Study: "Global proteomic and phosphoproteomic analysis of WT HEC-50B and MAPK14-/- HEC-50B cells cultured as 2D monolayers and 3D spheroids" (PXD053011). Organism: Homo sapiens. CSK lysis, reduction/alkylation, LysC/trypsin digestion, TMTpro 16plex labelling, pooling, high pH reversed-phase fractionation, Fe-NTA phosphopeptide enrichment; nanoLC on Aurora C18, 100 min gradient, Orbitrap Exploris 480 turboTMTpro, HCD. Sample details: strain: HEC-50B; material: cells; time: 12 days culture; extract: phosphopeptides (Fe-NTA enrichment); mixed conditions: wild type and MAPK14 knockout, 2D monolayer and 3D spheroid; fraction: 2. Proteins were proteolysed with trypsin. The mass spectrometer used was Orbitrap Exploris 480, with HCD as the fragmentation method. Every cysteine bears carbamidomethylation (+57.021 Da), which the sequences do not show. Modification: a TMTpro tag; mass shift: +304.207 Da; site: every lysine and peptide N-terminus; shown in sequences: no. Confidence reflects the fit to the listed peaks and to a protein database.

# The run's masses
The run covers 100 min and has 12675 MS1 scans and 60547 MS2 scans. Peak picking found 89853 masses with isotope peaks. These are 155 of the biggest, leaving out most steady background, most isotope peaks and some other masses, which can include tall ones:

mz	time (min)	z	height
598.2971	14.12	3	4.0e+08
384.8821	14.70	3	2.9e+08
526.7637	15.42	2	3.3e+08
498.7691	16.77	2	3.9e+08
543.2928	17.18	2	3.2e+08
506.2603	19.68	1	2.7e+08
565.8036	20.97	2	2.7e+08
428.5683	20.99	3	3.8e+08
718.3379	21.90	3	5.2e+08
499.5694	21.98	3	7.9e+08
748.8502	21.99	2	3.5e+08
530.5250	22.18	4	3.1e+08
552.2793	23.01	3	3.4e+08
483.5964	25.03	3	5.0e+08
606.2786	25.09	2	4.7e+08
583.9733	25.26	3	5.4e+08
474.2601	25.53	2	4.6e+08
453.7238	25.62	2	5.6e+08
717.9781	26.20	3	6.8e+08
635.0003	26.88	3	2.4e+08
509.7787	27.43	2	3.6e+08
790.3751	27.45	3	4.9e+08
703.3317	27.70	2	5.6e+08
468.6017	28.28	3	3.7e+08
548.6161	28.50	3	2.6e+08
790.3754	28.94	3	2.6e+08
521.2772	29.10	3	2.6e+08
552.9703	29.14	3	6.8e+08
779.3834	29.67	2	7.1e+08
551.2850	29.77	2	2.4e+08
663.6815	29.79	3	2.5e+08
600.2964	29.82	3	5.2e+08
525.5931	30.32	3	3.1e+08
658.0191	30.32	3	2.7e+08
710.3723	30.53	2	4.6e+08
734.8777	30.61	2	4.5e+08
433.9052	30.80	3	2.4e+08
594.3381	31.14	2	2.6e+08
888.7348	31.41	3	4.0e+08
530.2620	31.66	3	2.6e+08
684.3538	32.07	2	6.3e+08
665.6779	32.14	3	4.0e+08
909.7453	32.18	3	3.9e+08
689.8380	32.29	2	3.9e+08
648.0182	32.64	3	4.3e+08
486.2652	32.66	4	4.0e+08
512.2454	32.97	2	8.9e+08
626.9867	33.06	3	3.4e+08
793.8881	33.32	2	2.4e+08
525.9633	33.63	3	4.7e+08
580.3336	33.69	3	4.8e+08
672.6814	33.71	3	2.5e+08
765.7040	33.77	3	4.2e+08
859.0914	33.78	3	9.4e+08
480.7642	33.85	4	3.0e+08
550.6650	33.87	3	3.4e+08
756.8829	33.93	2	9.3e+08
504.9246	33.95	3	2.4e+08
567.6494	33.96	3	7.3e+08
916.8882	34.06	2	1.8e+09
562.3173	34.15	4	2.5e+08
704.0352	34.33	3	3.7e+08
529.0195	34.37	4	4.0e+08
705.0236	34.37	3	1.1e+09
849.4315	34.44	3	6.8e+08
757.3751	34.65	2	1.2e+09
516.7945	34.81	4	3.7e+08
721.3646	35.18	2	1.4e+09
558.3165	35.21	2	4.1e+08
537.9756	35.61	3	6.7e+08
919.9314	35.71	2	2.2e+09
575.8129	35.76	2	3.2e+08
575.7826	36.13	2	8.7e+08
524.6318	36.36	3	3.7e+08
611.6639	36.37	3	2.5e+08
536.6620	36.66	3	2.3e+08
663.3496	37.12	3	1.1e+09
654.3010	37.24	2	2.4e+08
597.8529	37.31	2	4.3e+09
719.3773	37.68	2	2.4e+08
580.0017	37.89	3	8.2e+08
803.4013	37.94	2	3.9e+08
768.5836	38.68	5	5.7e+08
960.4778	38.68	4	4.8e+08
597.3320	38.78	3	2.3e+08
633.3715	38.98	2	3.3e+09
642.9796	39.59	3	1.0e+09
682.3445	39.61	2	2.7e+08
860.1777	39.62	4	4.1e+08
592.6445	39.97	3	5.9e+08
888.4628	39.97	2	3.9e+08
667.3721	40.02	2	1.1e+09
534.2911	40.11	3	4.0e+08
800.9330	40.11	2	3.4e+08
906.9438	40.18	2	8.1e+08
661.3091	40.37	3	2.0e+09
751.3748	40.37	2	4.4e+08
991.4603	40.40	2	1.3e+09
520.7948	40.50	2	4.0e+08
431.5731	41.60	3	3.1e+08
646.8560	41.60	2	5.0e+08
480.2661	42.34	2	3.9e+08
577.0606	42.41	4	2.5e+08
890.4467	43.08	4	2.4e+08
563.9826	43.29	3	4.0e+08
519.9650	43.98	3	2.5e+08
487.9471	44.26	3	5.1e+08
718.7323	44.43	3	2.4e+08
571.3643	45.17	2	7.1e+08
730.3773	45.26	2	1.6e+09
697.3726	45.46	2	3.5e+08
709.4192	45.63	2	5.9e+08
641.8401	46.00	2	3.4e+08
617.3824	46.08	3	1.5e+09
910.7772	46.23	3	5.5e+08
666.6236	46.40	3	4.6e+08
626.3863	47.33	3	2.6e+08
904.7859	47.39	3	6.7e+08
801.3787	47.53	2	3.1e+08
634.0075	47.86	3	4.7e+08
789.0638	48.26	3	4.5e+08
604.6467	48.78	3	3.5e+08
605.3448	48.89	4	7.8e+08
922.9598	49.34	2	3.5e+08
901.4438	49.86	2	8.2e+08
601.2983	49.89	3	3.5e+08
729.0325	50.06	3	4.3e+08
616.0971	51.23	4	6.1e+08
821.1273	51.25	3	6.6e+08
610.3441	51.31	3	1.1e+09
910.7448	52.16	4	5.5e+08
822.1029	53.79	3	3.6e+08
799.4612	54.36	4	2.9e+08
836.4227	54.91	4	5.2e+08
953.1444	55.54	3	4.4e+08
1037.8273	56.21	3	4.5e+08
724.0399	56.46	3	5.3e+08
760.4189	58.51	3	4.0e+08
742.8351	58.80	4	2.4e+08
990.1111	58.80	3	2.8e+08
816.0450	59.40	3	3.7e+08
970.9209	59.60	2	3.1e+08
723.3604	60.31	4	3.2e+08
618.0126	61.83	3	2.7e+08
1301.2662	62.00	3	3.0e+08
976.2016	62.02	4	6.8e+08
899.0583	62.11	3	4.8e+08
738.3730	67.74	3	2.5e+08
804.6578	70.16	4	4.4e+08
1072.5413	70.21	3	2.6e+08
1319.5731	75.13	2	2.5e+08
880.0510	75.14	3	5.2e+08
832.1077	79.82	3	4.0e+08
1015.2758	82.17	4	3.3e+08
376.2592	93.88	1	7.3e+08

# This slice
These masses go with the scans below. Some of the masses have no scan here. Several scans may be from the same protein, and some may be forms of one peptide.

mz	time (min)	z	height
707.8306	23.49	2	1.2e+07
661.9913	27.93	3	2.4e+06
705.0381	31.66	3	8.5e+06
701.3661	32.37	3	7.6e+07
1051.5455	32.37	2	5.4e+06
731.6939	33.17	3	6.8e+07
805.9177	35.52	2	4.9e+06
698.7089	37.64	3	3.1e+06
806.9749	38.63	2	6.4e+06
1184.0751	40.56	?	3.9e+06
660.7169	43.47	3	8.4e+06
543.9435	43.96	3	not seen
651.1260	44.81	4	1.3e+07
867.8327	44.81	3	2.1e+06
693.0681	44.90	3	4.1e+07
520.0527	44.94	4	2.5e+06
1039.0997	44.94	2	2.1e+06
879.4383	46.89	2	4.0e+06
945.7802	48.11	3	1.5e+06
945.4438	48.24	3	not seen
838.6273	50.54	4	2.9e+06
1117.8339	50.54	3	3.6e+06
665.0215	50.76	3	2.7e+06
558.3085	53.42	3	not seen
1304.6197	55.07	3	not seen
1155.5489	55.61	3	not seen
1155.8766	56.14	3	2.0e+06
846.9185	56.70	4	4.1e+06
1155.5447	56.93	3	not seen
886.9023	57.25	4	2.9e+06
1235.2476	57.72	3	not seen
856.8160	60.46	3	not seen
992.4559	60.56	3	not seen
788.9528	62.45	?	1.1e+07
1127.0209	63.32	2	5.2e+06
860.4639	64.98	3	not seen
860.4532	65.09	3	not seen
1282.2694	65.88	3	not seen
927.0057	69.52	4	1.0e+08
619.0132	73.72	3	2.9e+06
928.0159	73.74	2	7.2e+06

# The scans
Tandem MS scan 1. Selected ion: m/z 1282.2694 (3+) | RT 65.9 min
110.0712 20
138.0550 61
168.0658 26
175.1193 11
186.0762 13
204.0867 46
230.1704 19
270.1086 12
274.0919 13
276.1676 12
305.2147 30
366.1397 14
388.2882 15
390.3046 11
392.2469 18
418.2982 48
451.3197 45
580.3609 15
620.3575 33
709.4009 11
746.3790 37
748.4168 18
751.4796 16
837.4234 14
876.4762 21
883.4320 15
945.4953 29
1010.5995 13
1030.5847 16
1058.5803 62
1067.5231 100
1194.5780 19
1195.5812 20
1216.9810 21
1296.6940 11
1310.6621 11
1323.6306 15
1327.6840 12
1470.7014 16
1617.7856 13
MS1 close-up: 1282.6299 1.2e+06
Candidates:
- SIDQQS[Phospho]LPGDWSEQNSAFFQQPSHGGNLETR 90%
Protein: Glutamate receptor-interacting protein 1 (GRIP1, Q9Y3R0)
Marked peaks:
110.0712,immonium H
175.1193,y1
270.1086,internal PGD
276.1676,y2
305.2147,whole tag
392.2469,b1
620.3575,b3
746.3790,y7
748.4168,b4
876.4762,b5
883.4320,y8
945.4953,b6-H3PO4
1058.5803,b7-H3PO4
1067.5231,y10
1195.5812,y11
1323.6306,y12
1327.6840,b10-H3PO4
1470.7014,y13
1617.7856,y14

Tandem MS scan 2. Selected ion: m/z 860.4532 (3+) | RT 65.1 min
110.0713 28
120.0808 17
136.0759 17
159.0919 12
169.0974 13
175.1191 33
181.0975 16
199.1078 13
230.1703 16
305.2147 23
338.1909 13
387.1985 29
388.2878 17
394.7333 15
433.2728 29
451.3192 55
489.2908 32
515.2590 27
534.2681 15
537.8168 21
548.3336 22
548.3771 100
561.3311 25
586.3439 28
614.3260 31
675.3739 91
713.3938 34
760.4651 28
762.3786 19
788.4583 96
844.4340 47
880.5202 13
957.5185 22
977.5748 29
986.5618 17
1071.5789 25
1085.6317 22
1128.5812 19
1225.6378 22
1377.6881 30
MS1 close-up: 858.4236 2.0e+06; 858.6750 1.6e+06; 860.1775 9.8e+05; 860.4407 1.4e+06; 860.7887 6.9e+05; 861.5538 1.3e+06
Candidates:
- QMS[Phospho]EPIVPAAPPPPQGFK 90%
Protein: ETS translocation variant 5 (ETV5, P41161)
Marked peaks:
120.0808,immonium F
305.2147,whole tag
433.2728,b1
451.3192,y1
489.2908,y6²⁺
537.8168,y7²⁺
586.3439,y8²⁺
762.3786,b4-H3PO4
880.5202,y5
977.5748,y6
1071.5789,b7-H3PO4

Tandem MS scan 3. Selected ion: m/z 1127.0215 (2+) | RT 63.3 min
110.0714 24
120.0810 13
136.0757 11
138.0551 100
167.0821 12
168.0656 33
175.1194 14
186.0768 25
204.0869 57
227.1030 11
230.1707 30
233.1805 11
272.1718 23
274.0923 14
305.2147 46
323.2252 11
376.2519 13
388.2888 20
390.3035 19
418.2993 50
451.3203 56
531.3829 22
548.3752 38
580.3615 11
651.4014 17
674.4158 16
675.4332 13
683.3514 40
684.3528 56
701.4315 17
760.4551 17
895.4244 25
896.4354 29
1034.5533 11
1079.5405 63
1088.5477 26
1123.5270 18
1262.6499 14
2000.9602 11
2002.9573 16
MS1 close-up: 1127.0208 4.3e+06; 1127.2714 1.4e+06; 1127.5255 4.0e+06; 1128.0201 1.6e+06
Candidates:
- LLGSENDTGS[Phospho]PDFYTPR 55%
- LLGSENDT[Phospho]GSPDFYTPR 25%
- LLGS[Phospho]ENDTGSPDFYTPR 5%
The doubt is over which residue is modified.
Protein: FERM domain-containing protein 4A (FRMD4A, Q9P2Q2)
Marked peaks under the best match:
120.0810,immonium F
136.0757,immonium Y
175.1194,y1
272.1718,y2
305.2147,whole tag
390.3035,a1
418.2993,b1
531.3829,b2
675.4332,b4
683.3514,y5
895.4244,y7

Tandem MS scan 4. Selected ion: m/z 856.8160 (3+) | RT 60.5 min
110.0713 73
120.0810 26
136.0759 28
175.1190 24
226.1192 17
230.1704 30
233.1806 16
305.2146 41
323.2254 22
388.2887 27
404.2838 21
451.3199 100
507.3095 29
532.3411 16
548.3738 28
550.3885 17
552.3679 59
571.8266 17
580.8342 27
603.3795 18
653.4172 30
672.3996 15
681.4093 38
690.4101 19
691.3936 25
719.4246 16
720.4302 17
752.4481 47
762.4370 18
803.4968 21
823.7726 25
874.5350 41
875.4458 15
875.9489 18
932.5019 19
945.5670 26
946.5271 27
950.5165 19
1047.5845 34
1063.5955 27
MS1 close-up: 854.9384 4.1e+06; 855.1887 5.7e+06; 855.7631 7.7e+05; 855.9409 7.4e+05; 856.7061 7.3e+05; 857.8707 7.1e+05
Candidates:
- VQASLAANTFTITGHAETK 99%
Protein: Transcription factor BTF3 (BTF3, P20290)
Marked peaks:
110.0713,immonium H
120.0810,immonium F
305.2146,whole tag
404.2838,b1
451.3199,y1
532.3411,b2
552.3679,y2
571.8266,y8-H2O²⁺
580.8342,y8²⁺
603.3795,b3
672.3996,b4-H2O
681.4093,y3
690.4101,b4
752.4481,y4
803.4968,b5
874.5350,b6
945.5670,b7
946.5271,y6
1047.5845,y7

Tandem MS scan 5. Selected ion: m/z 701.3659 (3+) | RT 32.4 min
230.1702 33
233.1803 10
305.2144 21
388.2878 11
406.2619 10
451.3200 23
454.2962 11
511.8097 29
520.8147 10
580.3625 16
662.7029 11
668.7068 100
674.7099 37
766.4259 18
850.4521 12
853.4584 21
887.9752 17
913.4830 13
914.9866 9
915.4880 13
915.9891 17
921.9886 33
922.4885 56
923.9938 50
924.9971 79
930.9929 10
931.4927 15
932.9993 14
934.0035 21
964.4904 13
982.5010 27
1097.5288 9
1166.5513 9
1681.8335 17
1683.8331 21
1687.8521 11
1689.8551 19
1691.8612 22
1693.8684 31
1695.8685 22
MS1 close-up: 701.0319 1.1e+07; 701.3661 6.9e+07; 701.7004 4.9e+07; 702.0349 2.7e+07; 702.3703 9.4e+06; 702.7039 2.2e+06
Candidates:
- TKS[Phospho]DESGEEK 98%
Protein: La-related protein 1 (LARP1, Q6PKG0)
Marked peaks:
305.2144,whole tag
406.2619,b1
451.3200,y1
454.2962,b3-H3PO4²⁺
511.8097,b4-H3PO4²⁺
580.3625,y2
668.7068,prec-H3PO4³⁺
766.4259,y4
853.4584,y5
964.4904,y6-H2O
982.5010,y6
1097.5288,y7
1166.5513,y8-H3PO4

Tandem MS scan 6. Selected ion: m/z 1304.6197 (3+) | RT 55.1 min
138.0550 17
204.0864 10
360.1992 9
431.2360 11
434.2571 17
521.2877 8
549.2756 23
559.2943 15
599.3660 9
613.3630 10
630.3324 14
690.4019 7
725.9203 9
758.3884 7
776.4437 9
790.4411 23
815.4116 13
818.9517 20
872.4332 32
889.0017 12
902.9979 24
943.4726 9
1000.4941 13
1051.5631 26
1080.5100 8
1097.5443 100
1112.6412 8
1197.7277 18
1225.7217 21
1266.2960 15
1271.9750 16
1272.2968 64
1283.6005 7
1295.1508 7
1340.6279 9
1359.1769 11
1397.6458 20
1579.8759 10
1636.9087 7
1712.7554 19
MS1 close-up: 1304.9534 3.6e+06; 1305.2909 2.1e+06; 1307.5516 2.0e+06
Candidates:
- ESPRPLQLPGAEGPAIS[Phospho]DGEEGGGEPGAGGGAAGAAGAGR 99%
Protein: La-related protein 1 (LARP1, Q6PKG0)
Marked peaks:
360.1992,y4
431.2360,y5
434.2571,b1
521.2877,b2
549.2756,y15²⁺
559.2943,y7
613.3630,b8²⁺
630.3324,y8
690.4019,b10²⁺
725.9203,b11²⁺
758.3884,y10
790.4411,b12²⁺
815.4116,y11
818.9517,b13²⁺
872.4332,y12
902.9979,b15²⁺
943.4726,y13
1000.4941,y14
1051.5631,b18-H3PO4²⁺
1080.5100,y15-NH3
1097.5443,y15
1112.6412,b7
1197.7277,a8
1225.7217,b8
1283.6005,y17
1340.6279,y18
1359.1769,b25-H3PO4²⁺
1397.6458,y19
1579.8759,b12
1636.9087,b13
1712.7554,y22

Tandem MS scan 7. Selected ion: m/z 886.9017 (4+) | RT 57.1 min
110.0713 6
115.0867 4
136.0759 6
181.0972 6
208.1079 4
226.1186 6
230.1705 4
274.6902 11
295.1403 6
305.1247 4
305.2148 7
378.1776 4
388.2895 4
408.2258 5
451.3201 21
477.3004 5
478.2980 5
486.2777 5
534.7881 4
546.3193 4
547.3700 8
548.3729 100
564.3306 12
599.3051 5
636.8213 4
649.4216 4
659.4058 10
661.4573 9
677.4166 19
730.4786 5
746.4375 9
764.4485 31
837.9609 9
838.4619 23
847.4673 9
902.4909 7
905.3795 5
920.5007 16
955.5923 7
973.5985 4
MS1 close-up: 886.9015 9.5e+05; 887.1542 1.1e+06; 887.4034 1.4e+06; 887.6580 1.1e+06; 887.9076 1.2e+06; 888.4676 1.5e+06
Candidates:
- TASISSS[Phospho]PSEGT[Phospho]PTVGSYGCTPQS[Phospho]LPK 45%
- TASISSS[Phospho]PS[Phospho]EGTPTVGSYGCTPQS[Phospho]LPK 20%
The doubt is over which residue is modified.
Protein: La-related protein 1 (LARP1, Q6PKG0), if the peptide is right
Marked peaks under the best match:
136.0759,immonium Y
226.1186,internal PQ
274.6902,y2²⁺
305.2148,whole tag
451.3201,y1
477.3004,b2
478.2980,y6-H3PO4²⁺
546.3193,b3-H2O
548.3729,y2
564.3306,b3
649.4216,a4
659.4058,b4-H2O
661.4573,y3
677.4166,b4
730.4786,y4-H3PO4
746.4375,b5-H2O
764.4485,b5
920.5007,b7-H3PO4
955.5923,y6-H3PO4

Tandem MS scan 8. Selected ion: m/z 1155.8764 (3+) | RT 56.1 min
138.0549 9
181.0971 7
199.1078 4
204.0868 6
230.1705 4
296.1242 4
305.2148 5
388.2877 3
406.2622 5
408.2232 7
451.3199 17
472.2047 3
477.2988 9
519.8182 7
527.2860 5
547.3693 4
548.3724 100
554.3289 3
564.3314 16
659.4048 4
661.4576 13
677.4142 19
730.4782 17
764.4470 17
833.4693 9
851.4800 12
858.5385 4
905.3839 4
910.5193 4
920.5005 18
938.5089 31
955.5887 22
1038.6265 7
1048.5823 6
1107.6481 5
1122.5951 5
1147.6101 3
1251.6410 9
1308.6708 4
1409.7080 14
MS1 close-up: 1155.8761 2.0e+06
Candidates:
- TASISSSPSEGTPTVGSYGCT[Phospho]PQS[Phospho]LPK with an M+1 precursor 50%
- TASISSSPSEGTPTVGS[Phospho]YGCTPQS[Phospho]LPK with an M+1 precursor 25%
- TASISSSPSEGTPT[Phospho]VGSYGCTPQS[Phospho]LPK with an M+1 precursor 10%
- TASISSSPSEGTPTVGSY[Phospho]GCTPQS[Phospho]LPK with an M+1 precursor 5%
The doubt is over which residue is modified.
Protein: La-related protein 1 (LARP1, Q6PKG0)
Marked peaks under the best match:
181.0971,internal TP-H2O
199.1078,internal TP
305.2148,whole tag
406.2622,b1
451.3199,y1
472.2047,internal PSEGT
477.2988,b2
527.2860,y6²⁺
548.3724,y2
564.3314,b3
659.4048,b4-H2O
661.4576,y3
677.4142,b4
730.4782,y4-H3PO4
764.4470,b5
833.4693,b6-H2O
851.4800,b6
858.5385,y5-H3PO4
910.5193,a7
920.5005,b7-H2O
938.5089,b7
955.5887,y6-H3PO4
1122.5951,b9
1251.6410,b10
1308.6708,b11
1409.7080,b12

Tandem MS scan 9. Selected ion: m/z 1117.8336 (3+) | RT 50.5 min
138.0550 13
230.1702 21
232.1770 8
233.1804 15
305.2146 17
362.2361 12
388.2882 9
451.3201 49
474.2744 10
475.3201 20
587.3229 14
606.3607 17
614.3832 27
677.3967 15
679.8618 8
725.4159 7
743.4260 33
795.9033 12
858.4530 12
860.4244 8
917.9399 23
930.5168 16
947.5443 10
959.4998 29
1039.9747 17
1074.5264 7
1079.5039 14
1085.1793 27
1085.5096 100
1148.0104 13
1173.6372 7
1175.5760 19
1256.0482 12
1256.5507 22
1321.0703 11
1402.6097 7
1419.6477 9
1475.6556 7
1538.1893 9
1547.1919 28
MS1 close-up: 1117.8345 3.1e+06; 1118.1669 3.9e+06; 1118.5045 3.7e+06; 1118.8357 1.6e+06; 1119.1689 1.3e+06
Candidates:
- GLMAGGRPEGQYS[Phospho]EDEDTDTDEYK 99%
Protein: Chaperone Ric-8A (RIC8A, Q9NPQ8)
Marked peaks:
305.2146,whole tag
362.2361,b1
451.3201,y1
474.2744,b7²⁺
475.3201,b2
587.3229,b9²⁺
606.3607,b3
614.3832,y2
677.3967,b4
679.8618,b11²⁺
725.4159,y3-H2O
743.4260,y3
795.9033,b13-H3PO4²⁺
858.4530,y4
860.4244,b14-H3PO4²⁺
917.9399,b15-H3PO4²⁺
930.5168,b7-NH3
947.5443,b7
959.4998,y5
1039.9747,b17-H3PO4²⁺
1074.5264,y6
1085.1793,prec-H3PO4³⁺
1085.5096,prec-H3PO4³⁺ isotope
1148.0104,b19-H3PO4²⁺
1173.6372,b9
1175.5760,y7
1256.0482,b21-H3PO4²⁺
1256.5507,b21-H3PO4²⁺ isotope
1402.6097,y9-NH3
1419.6477,y9

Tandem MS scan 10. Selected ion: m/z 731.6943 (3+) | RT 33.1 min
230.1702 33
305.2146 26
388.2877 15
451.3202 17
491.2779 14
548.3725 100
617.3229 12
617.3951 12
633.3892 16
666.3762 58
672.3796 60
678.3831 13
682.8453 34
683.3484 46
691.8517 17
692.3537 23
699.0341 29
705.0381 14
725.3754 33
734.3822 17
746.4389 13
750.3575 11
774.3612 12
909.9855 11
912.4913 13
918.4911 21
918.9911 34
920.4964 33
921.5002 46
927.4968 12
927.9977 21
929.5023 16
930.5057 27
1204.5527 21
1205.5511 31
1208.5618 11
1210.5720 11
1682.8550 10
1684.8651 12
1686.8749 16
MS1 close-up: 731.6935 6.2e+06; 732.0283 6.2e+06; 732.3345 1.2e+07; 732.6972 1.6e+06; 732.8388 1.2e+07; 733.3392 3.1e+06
Candidates:
- GEGS[Phospho]DSKES[Phospho]PK 55%
- GEGSDS[Phospho]KES[Phospho]PK 45%
The doubt is over which residue is modified.
Protein: La-related protein 1 (LARP1, Q6PKG0)
Marked peaks under the best match:
305.2146,whole tag
451.3202,y1
491.2779,b2
548.3725,y2
617.3229,b4-H3PO4
617.3951,y3-H3PO4
633.3892,y6-H3PO4²⁺
699.0341,prec-H3PO4³⁺
746.4389,y4-H3PO4
774.3612,b9-H3PO4²⁺

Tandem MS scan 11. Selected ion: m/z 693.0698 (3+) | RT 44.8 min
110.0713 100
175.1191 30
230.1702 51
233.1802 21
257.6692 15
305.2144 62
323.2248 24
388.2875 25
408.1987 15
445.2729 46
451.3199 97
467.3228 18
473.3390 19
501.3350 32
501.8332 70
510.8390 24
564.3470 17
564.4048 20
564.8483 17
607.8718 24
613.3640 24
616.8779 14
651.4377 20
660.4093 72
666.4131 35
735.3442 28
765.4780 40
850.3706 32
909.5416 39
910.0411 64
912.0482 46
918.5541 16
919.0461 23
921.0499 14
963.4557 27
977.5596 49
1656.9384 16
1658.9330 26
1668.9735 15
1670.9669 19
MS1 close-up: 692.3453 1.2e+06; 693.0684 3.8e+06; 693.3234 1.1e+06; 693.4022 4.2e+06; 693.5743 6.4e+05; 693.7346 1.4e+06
Candidates:
- PVKS[Phospho]PDNSIK 99%
Protein: REST corepressor 1 (RCOR1, Q9UKL0)
Marked peaks:
305.2144,whole tag
451.3199,y1
467.3228,b3²⁺
473.3390,a2
501.3350,b2
501.8332,b4-H3PO4²⁺
564.4048,y2
607.8718,b6-H3PO4²⁺
651.4377,y3
660.4093,prec-H3PO4³⁺
765.4780,y4
977.5596,y6

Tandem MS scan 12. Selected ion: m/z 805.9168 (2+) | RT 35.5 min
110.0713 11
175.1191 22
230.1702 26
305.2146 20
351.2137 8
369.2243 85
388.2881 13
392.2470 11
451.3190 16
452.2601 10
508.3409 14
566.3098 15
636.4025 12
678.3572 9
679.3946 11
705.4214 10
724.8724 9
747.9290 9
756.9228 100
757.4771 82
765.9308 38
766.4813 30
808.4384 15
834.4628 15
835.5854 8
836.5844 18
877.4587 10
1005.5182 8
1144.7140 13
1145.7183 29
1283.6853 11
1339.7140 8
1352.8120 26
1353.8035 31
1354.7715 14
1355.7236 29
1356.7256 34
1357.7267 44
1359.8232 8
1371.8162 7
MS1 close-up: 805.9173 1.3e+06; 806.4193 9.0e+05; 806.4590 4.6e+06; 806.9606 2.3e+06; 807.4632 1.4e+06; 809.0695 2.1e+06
Candidates:
- SSSLES[Phospho]QGK 99%
Protein: FERM domain-containing protein 4A (FRMD4A, Q9P2Q2)
Marked peaks:
305.2146,whole tag
392.2470,b1
451.3190,y1
508.3409,y2
566.3098,b3
636.4025,y3
679.3946,b4
705.4214,y4-H3PO4
756.9228,prec-H3PO4²⁺
808.4384,b5
834.4628,y5-H3PO4
877.4587,b6-H3PO4
1005.5182,b7-H3PO4

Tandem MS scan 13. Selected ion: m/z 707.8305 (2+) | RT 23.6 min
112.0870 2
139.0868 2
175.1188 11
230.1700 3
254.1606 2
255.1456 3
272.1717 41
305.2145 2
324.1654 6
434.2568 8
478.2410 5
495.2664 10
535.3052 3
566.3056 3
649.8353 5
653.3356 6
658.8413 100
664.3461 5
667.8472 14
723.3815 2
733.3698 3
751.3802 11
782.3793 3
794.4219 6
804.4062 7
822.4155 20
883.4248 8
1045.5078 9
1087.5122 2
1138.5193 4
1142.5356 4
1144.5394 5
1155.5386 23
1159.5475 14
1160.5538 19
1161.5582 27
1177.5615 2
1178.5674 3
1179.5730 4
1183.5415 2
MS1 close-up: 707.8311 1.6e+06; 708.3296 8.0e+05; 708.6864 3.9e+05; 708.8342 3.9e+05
Candidates:
- ETESAPGS[Phospho]PR 99%
Protein: La-related protein 1 (LARP1, Q6PKG0)
Marked peaks:
112.0870,immonium R-NH3
175.1188,y1
254.1606,y2-H2O
255.1456,y2-NH3
272.1717,y2
305.2145,whole tag
434.2568,b1
495.2664,y5-H3PO4
535.3052,b2
566.3056,y6-H3PO4
653.3356,y7-H3PO4
658.8413,prec-H3PO4²⁺
664.3461,b3
723.3815,a4
733.3698,b4-H2O
751.3802,b4
782.3793,y8-H3PO4
794.4219,a5
804.4062,b5-H2O
822.4155,b5
883.4248,y9-H3PO4
1045.5078,b8-H3PO4

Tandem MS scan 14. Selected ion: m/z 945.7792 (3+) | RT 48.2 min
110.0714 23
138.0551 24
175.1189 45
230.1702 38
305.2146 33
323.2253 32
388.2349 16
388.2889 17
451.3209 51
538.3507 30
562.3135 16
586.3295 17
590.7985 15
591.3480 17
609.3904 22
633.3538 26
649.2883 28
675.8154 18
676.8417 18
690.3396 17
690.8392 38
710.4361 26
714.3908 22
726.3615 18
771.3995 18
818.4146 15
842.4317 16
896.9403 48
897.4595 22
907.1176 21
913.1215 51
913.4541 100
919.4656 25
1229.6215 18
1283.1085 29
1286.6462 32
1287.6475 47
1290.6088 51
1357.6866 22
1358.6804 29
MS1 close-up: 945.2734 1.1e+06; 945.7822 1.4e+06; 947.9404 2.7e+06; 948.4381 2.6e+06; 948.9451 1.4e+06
Candidates:
- RFPSTGS[Phospho]CAEAGGGSNSLQNSPIR with an M+1 precursor 35%
- RFPS[Phospho]TGSCAEAGGGSNSLQNSPIR with an M+1 precursor 35%
- RFPST[Phospho]GSCAEAGGGSNSLQNSPIR with an M+1 precursor 20%
The doubt is over which residue is modified.
Protein: FERM domain-containing protein 4A (FRMD4A, Q9P2Q2)
Marked peaks under the best match:
175.1189,y1
305.2146,whole tag
586.3295,y5
690.3396,b10-H3PO4²⁺
690.8392,b10-H3PO4²⁺ isotope
714.3908,y6
1229.6215,y12
1286.6462,y13
1287.6475,y13 isotope
1357.6866,y14
1358.6804,y14 isotope

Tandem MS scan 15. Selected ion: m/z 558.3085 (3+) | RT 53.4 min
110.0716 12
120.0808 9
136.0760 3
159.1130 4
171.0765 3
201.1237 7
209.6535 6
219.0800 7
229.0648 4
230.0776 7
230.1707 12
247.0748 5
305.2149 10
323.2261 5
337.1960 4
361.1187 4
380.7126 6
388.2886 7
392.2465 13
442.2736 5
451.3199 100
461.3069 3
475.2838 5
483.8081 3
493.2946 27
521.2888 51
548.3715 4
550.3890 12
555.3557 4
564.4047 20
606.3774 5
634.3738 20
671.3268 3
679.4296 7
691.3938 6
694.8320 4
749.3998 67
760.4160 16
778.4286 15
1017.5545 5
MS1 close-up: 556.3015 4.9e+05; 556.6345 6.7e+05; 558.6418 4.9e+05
Candidates:
- SEIDMNDIK 95%
Protein: Annexin A1 (ANXA1, P04083)
Marked peaks:
219.0800,internal DM-CO
230.0776,internal ND
247.0748,internal DM
305.2149,whole tag
361.1187,internal DMN
392.2465,b1
451.3199,y1
493.2946,a2
521.2888,b2
564.4047,y2
606.3774,a3
634.3738,b3
679.4296,y3
749.3998,b4

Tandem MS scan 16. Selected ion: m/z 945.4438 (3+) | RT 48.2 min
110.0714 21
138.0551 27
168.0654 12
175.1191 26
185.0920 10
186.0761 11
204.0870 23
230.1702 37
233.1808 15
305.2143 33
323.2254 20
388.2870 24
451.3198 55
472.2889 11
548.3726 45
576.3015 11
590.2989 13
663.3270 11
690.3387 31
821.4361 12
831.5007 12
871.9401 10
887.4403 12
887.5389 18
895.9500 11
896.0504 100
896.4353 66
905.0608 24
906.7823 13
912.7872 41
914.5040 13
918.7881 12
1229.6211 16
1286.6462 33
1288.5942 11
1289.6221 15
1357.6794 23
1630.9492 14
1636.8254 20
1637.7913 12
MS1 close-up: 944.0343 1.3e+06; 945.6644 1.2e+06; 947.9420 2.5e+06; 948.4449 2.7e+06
Candidates:
- RFPSTGS[Phospho]CAEAGGGSNSLQNSPIR 35%
- RFPS[Phospho]TGSCAEAGGGSNSLQNSPIR 30%
- RFPST[Phospho]GSCAEAGGGSNSLQNSPIR 20%
The doubt is over which residue is modified.
Protein: FERM domain-containing protein 4A (FRMD4A, Q9P2Q2)
Marked peaks under the best match:
175.1191,y1
305.2143,whole tag
472.2889,y4
590.2989,b8-H3PO4²⁺
690.3387,b10-H3PO4²⁺
912.7872,prec-H3PO4³⁺
914.5040,y8
1229.6211,y12
1286.6462,y13
1357.6794,y14

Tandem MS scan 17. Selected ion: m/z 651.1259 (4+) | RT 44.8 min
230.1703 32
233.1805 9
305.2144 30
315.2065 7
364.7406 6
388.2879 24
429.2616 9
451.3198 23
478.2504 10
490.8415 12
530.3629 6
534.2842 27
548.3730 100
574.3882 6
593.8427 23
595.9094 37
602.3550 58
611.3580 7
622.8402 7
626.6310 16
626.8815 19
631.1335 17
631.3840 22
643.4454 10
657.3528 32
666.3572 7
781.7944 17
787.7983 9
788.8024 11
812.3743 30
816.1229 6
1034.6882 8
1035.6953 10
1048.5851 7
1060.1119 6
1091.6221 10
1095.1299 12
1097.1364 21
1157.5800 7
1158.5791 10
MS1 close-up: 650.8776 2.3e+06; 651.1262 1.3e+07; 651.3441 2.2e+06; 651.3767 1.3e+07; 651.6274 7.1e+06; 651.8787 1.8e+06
Candidates:
- NDYDKS[Phospho]PIKPK 99%
Protein: FERM domain-containing protein 4A (FRMD4A, Q9P2Q2)
Marked peaks:
305.2144,whole tag
451.3198,y1
490.8415,y3²⁺
530.3629,y2-H2O
534.2842,b2
548.3730,y2
595.9094,y5²⁺
622.8402,b5²⁺
626.6310,prec-H3PO4⁴⁺
626.8815,prec-H3PO4⁴⁺ isotope
643.4454,internal PIK
657.3528,b6-H3PO4²⁺
812.3743,b4

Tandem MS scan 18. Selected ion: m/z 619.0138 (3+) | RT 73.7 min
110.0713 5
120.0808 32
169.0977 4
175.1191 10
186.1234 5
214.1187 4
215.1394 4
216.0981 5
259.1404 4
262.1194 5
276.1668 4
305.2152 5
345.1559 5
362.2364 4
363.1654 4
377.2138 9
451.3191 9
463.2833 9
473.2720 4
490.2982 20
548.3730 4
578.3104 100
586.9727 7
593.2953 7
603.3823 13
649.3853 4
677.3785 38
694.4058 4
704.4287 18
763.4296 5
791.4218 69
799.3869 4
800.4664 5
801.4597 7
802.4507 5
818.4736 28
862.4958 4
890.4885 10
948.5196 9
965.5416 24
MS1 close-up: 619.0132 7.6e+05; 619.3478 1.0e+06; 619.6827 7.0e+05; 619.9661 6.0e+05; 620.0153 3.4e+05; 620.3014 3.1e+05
Candidates:
- GTDVNVFNTILTTR 99%
Protein: Annexin A1 (ANXA1, P04083)
Marked peaks:
120.0808,immonium F
175.1191,y1
186.1234,internal VN-CO
214.1187,internal VN
215.1394,internal TI
216.0981,internal NT
259.1404,y2-NH3
262.1194,internal FN
276.1668,y2
305.2152,whole tag
345.1559,internal FNT-H2O
362.2364,b1
363.1654,internal FNT
377.2138,y3
463.2833,b2
473.2720,y4-NH3
490.2982,y4
578.3104,b3
603.3823,y5
649.3853,a4
677.3785,b4
704.4287,y6
763.4296,a5
791.4218,b5
800.4664,y7-H2O
818.4736,y7
862.4958,a6
890.4885,b6
948.5196,y8-NH3
965.5416,y8

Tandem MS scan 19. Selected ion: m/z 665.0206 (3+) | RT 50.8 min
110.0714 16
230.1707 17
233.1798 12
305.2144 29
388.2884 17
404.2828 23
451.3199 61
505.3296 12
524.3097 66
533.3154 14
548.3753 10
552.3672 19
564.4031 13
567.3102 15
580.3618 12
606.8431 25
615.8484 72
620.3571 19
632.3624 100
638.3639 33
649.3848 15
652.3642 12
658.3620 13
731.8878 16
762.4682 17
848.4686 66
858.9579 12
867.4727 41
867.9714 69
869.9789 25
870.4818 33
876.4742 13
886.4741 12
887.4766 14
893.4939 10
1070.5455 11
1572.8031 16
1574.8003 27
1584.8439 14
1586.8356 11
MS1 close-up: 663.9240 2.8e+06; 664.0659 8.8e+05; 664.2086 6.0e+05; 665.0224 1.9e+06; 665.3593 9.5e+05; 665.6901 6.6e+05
Candidates:
- VSELDERIS[Phospho]EK 99%
Protein: Isoform 8 of Dystonin (DST, Q03001-13)
Marked peaks:
305.2144,whole tag
404.2828,b1
451.3199,y1
524.3097,y6-H3PO4²⁺
567.3102,b7²⁺
580.3618,y2
620.3571,b3
632.3624,prec-H3PO4³⁺
638.3639,y8-H3PO4²⁺
649.3848,y3-H3PO4
658.3620,b9-H3PO4²⁺
762.4682,y4-H3PO4
848.4686,b5

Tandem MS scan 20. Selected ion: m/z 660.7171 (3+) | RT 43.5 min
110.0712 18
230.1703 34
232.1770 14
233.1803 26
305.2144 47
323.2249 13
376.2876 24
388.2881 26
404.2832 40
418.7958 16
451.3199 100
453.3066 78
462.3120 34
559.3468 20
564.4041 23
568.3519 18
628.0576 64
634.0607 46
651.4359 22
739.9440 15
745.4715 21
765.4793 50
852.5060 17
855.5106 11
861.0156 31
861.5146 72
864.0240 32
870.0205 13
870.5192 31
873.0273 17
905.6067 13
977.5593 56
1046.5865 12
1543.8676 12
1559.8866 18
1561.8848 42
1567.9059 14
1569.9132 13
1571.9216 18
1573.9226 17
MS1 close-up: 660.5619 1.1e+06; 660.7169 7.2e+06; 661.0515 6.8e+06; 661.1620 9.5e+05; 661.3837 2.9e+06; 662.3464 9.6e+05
Against scan 11, the neutral mass is about 97.06 Da lighter. Recurring here: that scan's y1, y2, y3, y4 and y6. Moved by the same mass, divided by the ion's charge: scan 11's b2 to 404.2832 (b1 here), b3²⁺ to 418.7958 (b2²⁺ here).
Candidates:
- VKS[Phospho]PDNSIK 99%
Protein: REST corepressor 1 (RCOR1, Q9UKL0)
Marked peaks:
305.2144,whole tag
376.2876,a1
404.2832,b1
418.7958,b2²⁺
451.3199,y1
453.3066,b3-H3PO4²⁺
559.3468,b5-H3PO4²⁺
564.4041,y2
628.0576,prec-H3PO4³⁺
651.4359,y3
739.9440,y8-H3PO4²⁺
765.4793,y4
905.6067,b3-H3PO4
977.5593,y6
1046.5865,y7-H3PO4

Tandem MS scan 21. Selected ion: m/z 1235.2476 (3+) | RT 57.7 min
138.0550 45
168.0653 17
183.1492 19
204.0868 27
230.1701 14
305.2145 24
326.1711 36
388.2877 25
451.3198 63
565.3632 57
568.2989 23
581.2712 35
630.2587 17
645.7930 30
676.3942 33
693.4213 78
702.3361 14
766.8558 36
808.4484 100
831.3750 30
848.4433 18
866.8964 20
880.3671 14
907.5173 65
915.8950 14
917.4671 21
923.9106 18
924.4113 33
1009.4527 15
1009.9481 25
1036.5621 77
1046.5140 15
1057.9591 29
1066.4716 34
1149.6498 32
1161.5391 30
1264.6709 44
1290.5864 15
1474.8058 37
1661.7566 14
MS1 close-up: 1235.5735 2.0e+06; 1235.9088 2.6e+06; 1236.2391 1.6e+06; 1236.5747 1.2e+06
Candidates:
- EREES[Phospho]EDELEEANGNNPIDIEVDQNK 99%
Protein: REST corepressor 1 (RCOR1, Q9UKL0)
Marked peaks:
305.2145,whole tag
326.1711,internal PID
451.3198,y1
565.3632,y2
568.2989,internal PIDIE
581.2712,b7-H3PO4²⁺
630.2587,b7²⁺
645.7930,b8-H3PO4²⁺
676.3942,y3-NH3
693.4213,y3
702.3361,b9-H3PO4²⁺
766.8558,b10-H3PO4²⁺
808.4484,y4
831.3750,b11-H3PO4²⁺
848.4433,b4
866.8964,b12-H3PO4²⁺
880.3671,b11²⁺
907.5173,y5
917.4671,b5-H3PO4
923.9106,b13-H3PO4²⁺
924.4113,b13-H3PO4²⁺ isotope
1009.4527,b15-H3PO4²⁺
1009.9481,b15-H3PO4²⁺ isotope
1036.5621,y6
1046.5140,b6-H3PO4
1066.4716,b16-H3PO4²⁺
1149.6498,y7
1161.5391,b7-H3PO4
1264.6709,y8
1290.5864,b8-H3PO4
1474.8058,y10
1661.7566,b11-H3PO4

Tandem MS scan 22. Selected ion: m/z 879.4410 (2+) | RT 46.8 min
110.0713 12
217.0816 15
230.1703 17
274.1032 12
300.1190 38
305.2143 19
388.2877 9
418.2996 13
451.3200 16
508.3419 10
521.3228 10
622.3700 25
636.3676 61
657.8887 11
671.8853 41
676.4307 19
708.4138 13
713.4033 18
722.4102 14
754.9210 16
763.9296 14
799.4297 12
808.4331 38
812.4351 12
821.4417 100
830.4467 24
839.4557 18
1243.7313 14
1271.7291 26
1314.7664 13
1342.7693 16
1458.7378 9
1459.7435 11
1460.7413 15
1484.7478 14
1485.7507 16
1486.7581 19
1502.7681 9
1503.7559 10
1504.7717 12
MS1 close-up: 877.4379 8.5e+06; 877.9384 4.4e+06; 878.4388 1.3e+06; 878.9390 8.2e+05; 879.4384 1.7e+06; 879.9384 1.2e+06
Candidates:
- LIRGPAETEATT[Phospho]D 80%
- LIRGPAETEAT[Phospho]TD 10%
The doubt is over which residue is modified.
Protein: Twinfilin-1 (TWF1, Q12792)
Marked peaks under the best match:
217.0816,y2-H3PO4
305.2143,whole tag
418.2996,b1
521.3228,b7²⁺
636.3676,b9²⁺
671.8853,b10²⁺
713.4033,b11-H2O²⁺
722.4102,b11²⁺
763.9296,b12-H3PO4²⁺
830.4467,prec-H3PO4²⁺
1243.7313,a9
1271.7291,b9
1314.7664,a10
1342.7693,b10

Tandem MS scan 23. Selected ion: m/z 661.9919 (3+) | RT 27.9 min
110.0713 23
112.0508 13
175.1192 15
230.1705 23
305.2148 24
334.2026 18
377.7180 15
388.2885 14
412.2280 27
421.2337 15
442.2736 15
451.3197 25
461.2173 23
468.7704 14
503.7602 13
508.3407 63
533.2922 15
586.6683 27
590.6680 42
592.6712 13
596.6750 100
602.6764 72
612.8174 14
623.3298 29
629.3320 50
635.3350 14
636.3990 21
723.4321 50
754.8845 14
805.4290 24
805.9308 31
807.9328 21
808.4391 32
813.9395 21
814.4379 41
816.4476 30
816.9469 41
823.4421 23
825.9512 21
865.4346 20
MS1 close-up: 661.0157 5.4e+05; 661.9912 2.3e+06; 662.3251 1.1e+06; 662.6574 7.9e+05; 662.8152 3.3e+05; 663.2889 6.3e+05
Against scan 12, this peptide measures about 373.13 Da heavier. Shared peaks include that scan's y1, y2 and y3.
Candidates:
- HRS[Phospho]SS[Phospho]LESQGK 80%
- HRSS[Phospho]S[Phospho]LESQGK 10%
The doubt is over which residue is modified.
Protein: FERM domain-containing protein 4A (FRMD4A, Q9P2Q2)
Marked peaks under the best match:
110.0713,immonium H
305.2148,whole tag
334.2026,b3-H3PO4²⁺
377.7180,b4-H3PO4²⁺
442.2736,b1
451.3197,y1
461.2173,b5-H3PO4²⁺
508.3407,y2
629.3320,prec-H3PO4³⁺
636.3990,y3
723.4321,y4

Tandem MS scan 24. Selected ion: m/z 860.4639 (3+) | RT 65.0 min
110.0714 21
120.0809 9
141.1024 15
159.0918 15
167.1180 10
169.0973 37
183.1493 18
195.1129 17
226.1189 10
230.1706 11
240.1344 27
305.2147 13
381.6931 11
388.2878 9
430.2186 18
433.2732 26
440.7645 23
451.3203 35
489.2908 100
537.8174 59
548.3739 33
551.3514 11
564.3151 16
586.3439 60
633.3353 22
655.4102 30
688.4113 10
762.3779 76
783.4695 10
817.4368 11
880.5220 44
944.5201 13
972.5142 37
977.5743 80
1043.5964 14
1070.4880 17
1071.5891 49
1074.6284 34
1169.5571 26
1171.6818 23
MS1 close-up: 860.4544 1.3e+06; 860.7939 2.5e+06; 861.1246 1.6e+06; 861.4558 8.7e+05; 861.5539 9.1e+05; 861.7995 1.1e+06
Same precursor as scan 2 and at about the same time. The peaks in common include that scan's b1, y1, y5, y6, y6²⁺, y7²⁺ and y8²⁺.
Candidates:
- QMS[Phospho]EPIVPAAPPPPQGFK 90%
Protein: ETS translocation variant 5 (ETV5, P41161)
Marked peaks:
120.0809,immonium F
141.1024,internal PA-CO
167.1180,internal PP-CO
169.0973,internal PA
195.1129,internal PP
226.1189,internal PQ
240.1344,internal PAA
305.2147,whole tag
433.2732,b1
440.7645,y5²⁺
451.3203,y1
489.2908,y6²⁺
537.8174,y7²⁺
564.3151,b2
586.3439,y8²⁺
633.3353,b3-H3PO4
655.4102,y3
762.3779,b4-H3PO4
783.4695,y4
880.5220,y5
972.5142,b6-H3PO4
977.5743,y6
1070.4880,b6
1071.5891,b7-H3PO4
1074.6284,y7
1169.5571,b7
1171.6818,y8

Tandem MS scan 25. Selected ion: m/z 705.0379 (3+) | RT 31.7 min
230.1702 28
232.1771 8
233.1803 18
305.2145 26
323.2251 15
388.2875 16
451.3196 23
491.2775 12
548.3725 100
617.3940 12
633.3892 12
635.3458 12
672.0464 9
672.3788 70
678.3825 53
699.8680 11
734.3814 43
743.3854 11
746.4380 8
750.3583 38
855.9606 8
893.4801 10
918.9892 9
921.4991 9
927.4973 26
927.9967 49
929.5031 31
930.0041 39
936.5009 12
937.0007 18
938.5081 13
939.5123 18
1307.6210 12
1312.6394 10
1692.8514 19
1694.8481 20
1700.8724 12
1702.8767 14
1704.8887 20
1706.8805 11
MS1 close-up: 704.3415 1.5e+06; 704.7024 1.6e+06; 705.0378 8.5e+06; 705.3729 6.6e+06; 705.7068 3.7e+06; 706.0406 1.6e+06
Candidates:
- GEGSDSKES[Phospho]PK 99%
Protein: La-related protein 1 (LARP1, Q6PKG0)
Marked peaks:
305.2145,whole tag
451.3196,y1
491.2775,b2
548.3725,y2
617.3940,y3-H3PO4
633.3892,y6-H3PO4²⁺
635.3458,b7²⁺
672.3788,prec-H3PO4³⁺
699.8680,b8²⁺
734.3814,b9-H3PO4²⁺
746.4380,y4-H3PO4
750.3583,b5

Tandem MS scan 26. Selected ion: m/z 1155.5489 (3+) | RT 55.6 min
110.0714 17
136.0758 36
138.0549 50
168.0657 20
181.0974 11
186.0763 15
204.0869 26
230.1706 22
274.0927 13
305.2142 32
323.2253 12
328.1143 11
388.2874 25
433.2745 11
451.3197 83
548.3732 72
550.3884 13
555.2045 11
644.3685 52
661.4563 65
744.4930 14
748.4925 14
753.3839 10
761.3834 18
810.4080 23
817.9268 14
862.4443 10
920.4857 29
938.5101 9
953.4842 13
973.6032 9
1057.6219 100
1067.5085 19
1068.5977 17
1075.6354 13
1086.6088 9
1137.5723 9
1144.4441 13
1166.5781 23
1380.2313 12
Candidates: unknown

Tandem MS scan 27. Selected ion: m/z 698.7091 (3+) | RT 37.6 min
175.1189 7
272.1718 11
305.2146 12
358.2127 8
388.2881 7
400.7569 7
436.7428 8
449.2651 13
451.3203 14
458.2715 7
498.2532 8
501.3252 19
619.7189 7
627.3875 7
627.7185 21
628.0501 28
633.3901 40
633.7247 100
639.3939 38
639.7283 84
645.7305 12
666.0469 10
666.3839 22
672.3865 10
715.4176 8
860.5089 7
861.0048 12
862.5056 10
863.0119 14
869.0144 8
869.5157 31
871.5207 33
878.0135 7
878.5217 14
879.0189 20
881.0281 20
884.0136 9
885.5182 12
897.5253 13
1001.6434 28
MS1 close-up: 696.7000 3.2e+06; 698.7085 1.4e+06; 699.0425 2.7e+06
Candidates:
- QRGS[Phospho]LS[Phospho]PVTKPR 90%
Protein: Glutamate receptor-interacting protein 1 (GRIP1, Q9Y3R0)
Marked peaks:
175.1189,y1
272.1718,y2
305.2146,whole tag
358.2127,b4-H3PO4²⁺
498.2532,b6-H3PO4²⁺
501.3252,y6²⁺
666.0469,prec-H3PO4³⁺
666.3839,prec-H3PO4³⁺ isotope
715.4176,b4-H3PO4
1001.6434,y6

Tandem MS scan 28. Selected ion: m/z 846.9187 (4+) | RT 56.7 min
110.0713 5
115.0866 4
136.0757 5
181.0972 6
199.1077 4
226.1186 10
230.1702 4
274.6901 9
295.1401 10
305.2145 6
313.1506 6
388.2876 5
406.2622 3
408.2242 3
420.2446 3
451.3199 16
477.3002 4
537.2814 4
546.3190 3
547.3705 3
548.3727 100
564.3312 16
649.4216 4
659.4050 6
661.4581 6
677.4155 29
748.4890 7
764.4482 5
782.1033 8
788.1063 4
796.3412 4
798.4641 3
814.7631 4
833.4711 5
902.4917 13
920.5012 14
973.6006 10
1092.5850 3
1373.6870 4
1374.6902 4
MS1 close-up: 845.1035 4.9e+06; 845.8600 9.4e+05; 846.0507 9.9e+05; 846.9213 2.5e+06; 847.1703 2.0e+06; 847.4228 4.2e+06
Candidates:
- TASISSS[Phospho]PSEGTPTVGSYGCTPQSLPK 35%
- TASISS[Phospho]SPSEGTPTVGSYGCTPQSLPK 30%
- TASISSSPSEGT[Phospho]PTVGSYGCTPQSLPK 10%
- TASISSSPSEGTPTVGSYGCT[Phospho]PQSLPK 5%
The doubt is over which residue is modified.
Protein: La-related protein 1 (LARP1, Q6PKG0), if the peptide is right
Marked peaks under the best match:
136.0757,immonium Y
181.0972,internal TP-H2O
199.1077,internal TP
226.1186,internal PQ
274.6901,y2²⁺
295.1401,internal PQS-H2O
305.2145,whole tag
313.1506,internal PQS
406.2622,b1
451.3199,y1
477.3002,b2
546.3190,b3-H2O
548.3727,y2
564.3312,b3
649.4216,a4
659.4050,b4-H2O
661.4581,y3
677.4155,b4
748.4890,y4
764.4482,b5
833.4711,b6-H2O
920.5012,b7-H3PO4
973.6006,y6

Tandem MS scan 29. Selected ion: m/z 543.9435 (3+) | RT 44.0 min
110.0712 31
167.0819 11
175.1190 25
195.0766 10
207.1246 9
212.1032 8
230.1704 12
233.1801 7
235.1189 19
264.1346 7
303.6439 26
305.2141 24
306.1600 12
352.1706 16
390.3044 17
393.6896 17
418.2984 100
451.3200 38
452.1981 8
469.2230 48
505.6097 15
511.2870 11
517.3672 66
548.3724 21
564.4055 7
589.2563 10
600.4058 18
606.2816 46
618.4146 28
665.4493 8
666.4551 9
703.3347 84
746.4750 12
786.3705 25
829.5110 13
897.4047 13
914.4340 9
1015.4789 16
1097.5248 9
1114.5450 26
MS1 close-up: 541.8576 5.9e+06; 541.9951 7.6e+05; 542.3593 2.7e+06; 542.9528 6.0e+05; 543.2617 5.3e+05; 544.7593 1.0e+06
Candidates:
- IVTQT[Phospho]PHYMR 99%
Protein: La-related protein 1 (LARP1, Q6PKG0)
Marked peaks:
110.0712,immonium H
175.1190,y1
207.1246,internal PH-CO
235.1189,internal PH
303.6439,y4²⁺
305.2141,whole tag
306.1600,y2
352.1706,y5²⁺
390.3044,a1
393.6896,y6-H3PO4²⁺
418.2984,b1
452.1981,y3-NH3
469.2230,y3
511.2870,prec-H3PO4³⁺
517.3672,b2
589.2563,y4-NH3
600.4058,b3-H2O
606.2816,y4
618.4146,b3
703.3347,y5
746.4750,b4
786.3705,y6-H3PO4
829.5110,b5-H3PO4
914.4340,y7-H3PO4
1015.4789,y8-H3PO4
1114.5450,y9-H3PO4

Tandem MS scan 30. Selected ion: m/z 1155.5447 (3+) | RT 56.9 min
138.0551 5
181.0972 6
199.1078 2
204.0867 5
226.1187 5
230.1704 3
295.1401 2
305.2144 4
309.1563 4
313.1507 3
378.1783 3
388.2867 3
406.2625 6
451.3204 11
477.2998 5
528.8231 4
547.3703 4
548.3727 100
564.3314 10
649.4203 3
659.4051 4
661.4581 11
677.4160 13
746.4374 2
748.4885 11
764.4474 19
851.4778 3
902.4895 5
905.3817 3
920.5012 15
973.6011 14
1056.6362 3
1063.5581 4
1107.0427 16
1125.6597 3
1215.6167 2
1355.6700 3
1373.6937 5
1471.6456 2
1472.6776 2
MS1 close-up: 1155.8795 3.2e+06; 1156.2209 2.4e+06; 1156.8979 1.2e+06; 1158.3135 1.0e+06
Candidates:
- TASISSS[Phospho]PSEGTPTVGSYGCT[Phospho]PQSLPK 65%
- TASISSS[Phospho]PSEGT[Phospho]PTVGSYGCTPQSLPK 10%
- TASISSSPSEGT[Phospho]PTVGSYGCT[Phospho]PQSLPK 5%
The doubt is over which residue is modified.
Protein: La-related protein 1 (LARP1, Q6PKG0), if the peptide is right
Marked peaks under the best match:
181.0972,internal TP-H2O
199.1078,internal TP
226.1187,internal PQ
295.1401,internal PQS-H2O
305.2144,whole tag
313.1507,internal PQS
406.2625,b1
451.3204,y1
477.2998,b2
528.8231,y7-H3PO4²⁺
548.3727,y2
564.3314,b3
649.4203,a4
659.4051,b4-H2O
661.4581,y3
677.4160,b4
746.4374,b5-H2O
748.4885,y4
764.4474,b5
851.4778,b6
920.5012,b7-H3PO4
973.6011,y6
1056.6362,y7-H3PO4

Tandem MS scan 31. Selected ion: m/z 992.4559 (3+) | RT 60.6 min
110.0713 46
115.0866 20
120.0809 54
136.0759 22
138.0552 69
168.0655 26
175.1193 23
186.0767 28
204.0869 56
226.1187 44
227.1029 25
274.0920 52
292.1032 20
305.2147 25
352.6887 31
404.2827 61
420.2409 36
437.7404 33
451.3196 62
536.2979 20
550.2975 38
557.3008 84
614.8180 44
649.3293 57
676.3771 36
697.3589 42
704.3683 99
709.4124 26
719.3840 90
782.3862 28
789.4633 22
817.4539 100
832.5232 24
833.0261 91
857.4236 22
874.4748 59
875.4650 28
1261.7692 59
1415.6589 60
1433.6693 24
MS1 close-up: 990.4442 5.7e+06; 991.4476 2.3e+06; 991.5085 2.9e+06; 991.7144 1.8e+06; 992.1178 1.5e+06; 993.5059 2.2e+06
Candidates:
- DHFLGPQES[Phospho]FPEENASSPFTQAR 60%
- DHFLGPQESFPEENASS[Phospho]PFTQAR 30%
- DHFLGPQESFPEENAS[Phospho]SPFTQAR 5%
The doubt is over which residue is modified.
Protein: Protein unc-13 homolog B (UNC13B, O14795)
Marked peaks under the best match:
110.0713,immonium H
120.0809,immonium F
175.1193,y1
226.1187,internal PQ
227.1029,internal PE
305.2147,whole tag
352.6887,b3²⁺
420.2409,b1
437.7404,b5²⁺
550.2975,b7²⁺
557.3008,b2
614.8180,b8²⁺
649.3293,b9-H3PO4²⁺
676.3771,a3
704.3683,b3
719.3840,y6
789.4633,a4
817.4539,b4
874.4748,b5
1415.6589,y13-H2O
1433.6693,y13

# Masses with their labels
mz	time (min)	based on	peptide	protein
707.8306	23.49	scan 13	ETESAPGS[Phospho]PR	LARP1
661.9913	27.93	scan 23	HRS[Phospho]SS[Phospho]LESQGK (site uncertain)	FRMD4A
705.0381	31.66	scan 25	GEGSDSKES[Phospho]PK	LARP1
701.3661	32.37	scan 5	TKS[Phospho]DESGEEK	LARP1
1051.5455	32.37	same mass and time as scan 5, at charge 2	TKS[Phospho]DESGEEK	LARP1
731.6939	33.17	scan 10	GEGS[Phospho]DSKES[Phospho]PK (site uncertain)	LARP1
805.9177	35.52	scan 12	SSSLES[Phospho]QGK	FRMD4A
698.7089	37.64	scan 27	QRGS[Phospho]LS[Phospho]PVTKPR	GRIP1
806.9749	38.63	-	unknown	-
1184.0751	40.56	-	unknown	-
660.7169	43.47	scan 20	VKS[Phospho]PDNSIK	RCOR1
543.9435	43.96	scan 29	IVTQT[Phospho]PHYMR	LARP1
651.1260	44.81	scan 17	NDYDKS[Phospho]PIKPK	FRMD4A
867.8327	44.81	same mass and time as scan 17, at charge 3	NDYDKS[Phospho]PIKPK	FRMD4A
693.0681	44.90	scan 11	PVKS[Phospho]PDNSIK	RCOR1
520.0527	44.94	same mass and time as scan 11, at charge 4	PVKS[Phospho]PDNSIK	RCOR1
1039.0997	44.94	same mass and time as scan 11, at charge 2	PVKS[Phospho]PDNSIK	RCOR1
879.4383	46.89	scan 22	LIRGPAETEATT[Phospho]D (site uncertain)	TWF1
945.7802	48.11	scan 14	RFPSTGS[Phospho]CAEAGGGSNSLQNSPIR with an M+1 precursor (site uncertain)	FRMD4A
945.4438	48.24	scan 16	RFPSTGS[Phospho]CAEAGGGSNSLQNSPIR (site uncertain)	FRMD4A
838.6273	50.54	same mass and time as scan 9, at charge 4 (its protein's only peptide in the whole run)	GLMAGGRPEGQYS[Phospho]EDEDTDTDEYK	RIC8A (rests on one peptide)
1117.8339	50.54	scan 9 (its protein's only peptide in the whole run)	GLMAGGRPEGQYS[Phospho]EDEDTDTDEYK	RIC8A (rests on one peptide)
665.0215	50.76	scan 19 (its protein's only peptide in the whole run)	VSELDERIS[Phospho]EK	DST (rests on one peptide)
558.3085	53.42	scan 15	SEIDMNDIK	ANXA1
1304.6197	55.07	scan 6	ESPRPLQLPGAEGPAIS[Phospho]DGEEGGGEPGAGGGAAGAAGAGR	LARP1
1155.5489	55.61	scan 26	unknown	-
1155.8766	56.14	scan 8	TASISSSPSEGTPTVGSYGCT[Phospho]PQS[Phospho]LPK with an M+1 precursor (site uncertain)	LARP1
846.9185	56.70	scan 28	TASISSS[Phospho]PSEGTPTVGSYGCTPQSLPK (only a guess)	LARP1, if the peptide is right
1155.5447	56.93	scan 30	TASISSS[Phospho]PSEGTPTVGSYGCT[Phospho]PQSLPK (uncertain)	LARP1, if the peptide is right
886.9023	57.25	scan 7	TASISSS[Phospho]PSEGT[Phospho]PTVGSYGCTPQS[Phospho]LPK (only a guess)	LARP1, if the peptide is right
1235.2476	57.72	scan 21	EREES[Phospho]EDELEEANGNNPIDIEVDQNK	RCOR1
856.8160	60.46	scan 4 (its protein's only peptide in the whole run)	VQASLAANTFTITGHAETK	BTF3 (rests on one peptide)
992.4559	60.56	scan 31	DHFLGPQES[Phospho]FPEENASSPFTQAR (site uncertain)	UNC13B
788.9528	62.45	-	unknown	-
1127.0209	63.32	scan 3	LLGSENDTGS[Phospho]PDFYTPR (site uncertain)	FRMD4A
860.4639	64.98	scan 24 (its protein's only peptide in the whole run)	QMS[Phospho]EPIVPAAPPPPQGFK	ETV5 (rests on one peptide)
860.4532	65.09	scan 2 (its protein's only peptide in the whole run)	QMS[Phospho]EPIVPAAPPPPQGFK	ETV5 (rests on one peptide)
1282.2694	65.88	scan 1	SIDQQS[Phospho]LPGDWSEQNSAFFQQPSHGGNLETR	GRIP1
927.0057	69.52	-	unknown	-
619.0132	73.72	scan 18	GTDVNVFNTILTTR	ANXA1
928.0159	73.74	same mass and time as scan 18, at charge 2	GTDVNVFNTILTTR	ANXA1

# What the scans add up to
- Scans 1 and 27: 2 peptides of Glutamate receptor-interacting protein 1 (GRIP1, Q9Y3R0). These scans cover residues 842-853 and 1092-1122 of its 1128 residues.
- Scans 3, 12, 14, 16, 17 and 23: 5 peptides of FERM domain-containing protein 4A (FRMD4A, Q9P2Q2). These scans cover residues 599-609, 637-660 and 707-734 of its 1039 residues.
- Scans 5, 6, 8, 10, 13, 25 and 29: 6 peptides of La-related protein 1 (LARP1, Q6PKG0). These scans cover residues 74-113, 212-232, 514-523, 645-654 and 845-871 of its 1096 residues. Scans 7, 28 and 30 may belong here too.
- Scans 11, 20 and 21: 3 peptides of REST corepressor 1 (RCOR1, Q9UKL0). These scans cover residues 256-281 and 457-466 of its 485 residues.
- Scans 15 and 18: 2 peptides of Annexin A1 (ANXA1, P04083). These scans cover residues 215-228 and 304-312 of its 346 residues.